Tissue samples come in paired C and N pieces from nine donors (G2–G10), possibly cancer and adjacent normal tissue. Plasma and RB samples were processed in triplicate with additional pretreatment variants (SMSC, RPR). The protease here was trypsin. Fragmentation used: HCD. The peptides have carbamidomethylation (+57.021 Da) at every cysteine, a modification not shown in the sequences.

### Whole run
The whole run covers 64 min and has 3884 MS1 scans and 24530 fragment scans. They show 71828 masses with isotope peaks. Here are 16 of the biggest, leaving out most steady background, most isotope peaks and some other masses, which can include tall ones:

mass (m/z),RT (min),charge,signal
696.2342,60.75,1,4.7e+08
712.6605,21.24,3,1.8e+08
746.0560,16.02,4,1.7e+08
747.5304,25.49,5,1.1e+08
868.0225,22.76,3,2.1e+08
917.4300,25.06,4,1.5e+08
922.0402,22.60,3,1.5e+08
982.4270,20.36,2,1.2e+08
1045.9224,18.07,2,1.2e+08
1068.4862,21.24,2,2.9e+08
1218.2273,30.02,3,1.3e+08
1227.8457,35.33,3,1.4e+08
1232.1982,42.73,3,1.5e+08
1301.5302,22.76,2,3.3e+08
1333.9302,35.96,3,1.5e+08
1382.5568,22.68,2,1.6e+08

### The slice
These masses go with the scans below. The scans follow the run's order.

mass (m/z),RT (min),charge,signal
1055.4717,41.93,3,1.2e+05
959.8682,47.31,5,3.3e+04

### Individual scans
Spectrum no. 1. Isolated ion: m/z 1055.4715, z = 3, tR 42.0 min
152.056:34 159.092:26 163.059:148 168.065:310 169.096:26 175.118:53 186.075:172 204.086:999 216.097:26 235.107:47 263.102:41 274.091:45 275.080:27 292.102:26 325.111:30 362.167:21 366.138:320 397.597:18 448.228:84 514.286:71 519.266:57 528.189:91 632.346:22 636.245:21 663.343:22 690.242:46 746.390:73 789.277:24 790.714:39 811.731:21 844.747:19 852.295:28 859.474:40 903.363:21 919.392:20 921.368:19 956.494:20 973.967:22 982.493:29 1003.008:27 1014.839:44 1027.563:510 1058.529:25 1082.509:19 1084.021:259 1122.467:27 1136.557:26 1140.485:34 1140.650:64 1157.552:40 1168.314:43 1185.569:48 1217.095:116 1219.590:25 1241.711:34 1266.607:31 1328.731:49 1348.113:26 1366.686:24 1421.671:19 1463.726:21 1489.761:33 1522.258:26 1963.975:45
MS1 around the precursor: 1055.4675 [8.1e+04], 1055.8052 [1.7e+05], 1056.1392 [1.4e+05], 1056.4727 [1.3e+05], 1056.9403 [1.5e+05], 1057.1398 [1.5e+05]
Explained peaks:
ion	m/z
y1	175.118
y3	448.228
y4	519.266
y5	632.346
y6	746.390
y7	859.474
y9	1027.563
y9++	514.286
y10	1140.650
y12	1328.731
b2	263.102
b3	362.167
b5	636.245
b8-H2O	919.392
a2	235.107
HexNAc-2H2O oxonium	168.065
HexNAc-H2O oxonium	186.075
HexNAc oxonium	204.086
HexHexNAc oxonium	366.138
Hex2HexNAc oxonium	528.189
Y2+++	790.714
Y0++	982.493
Y1++	1084.021
Y2++	1185.569
Y0	1963.975
int(PA)	169.096
int(NC)	275.080
immonium W	159.092
Peptide: DFVNCSTLPALNLASWR carrying about 1200 Da of N-glycan of unsettled composition
Confidence in the match: 90%

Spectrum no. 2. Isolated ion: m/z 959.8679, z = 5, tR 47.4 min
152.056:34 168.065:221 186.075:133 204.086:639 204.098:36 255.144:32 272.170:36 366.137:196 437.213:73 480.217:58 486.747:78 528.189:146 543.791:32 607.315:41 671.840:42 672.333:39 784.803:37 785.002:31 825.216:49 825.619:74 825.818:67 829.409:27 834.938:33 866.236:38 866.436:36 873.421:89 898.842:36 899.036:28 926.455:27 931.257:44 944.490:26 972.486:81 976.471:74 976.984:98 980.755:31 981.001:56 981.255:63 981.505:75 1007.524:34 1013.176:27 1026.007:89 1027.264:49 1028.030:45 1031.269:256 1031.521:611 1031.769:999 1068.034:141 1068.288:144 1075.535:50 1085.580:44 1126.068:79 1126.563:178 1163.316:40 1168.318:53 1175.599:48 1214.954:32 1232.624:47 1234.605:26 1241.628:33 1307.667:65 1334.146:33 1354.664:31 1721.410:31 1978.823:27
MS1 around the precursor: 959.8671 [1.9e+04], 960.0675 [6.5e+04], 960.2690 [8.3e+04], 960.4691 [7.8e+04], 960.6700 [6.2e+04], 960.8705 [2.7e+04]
Explained peaks: none
Peptide: no reliable match

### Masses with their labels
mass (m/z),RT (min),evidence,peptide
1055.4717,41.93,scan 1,DFVNCSTLPALNLASWR plus an N-glycan near 1200 Da; its composition is open
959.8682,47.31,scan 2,unknown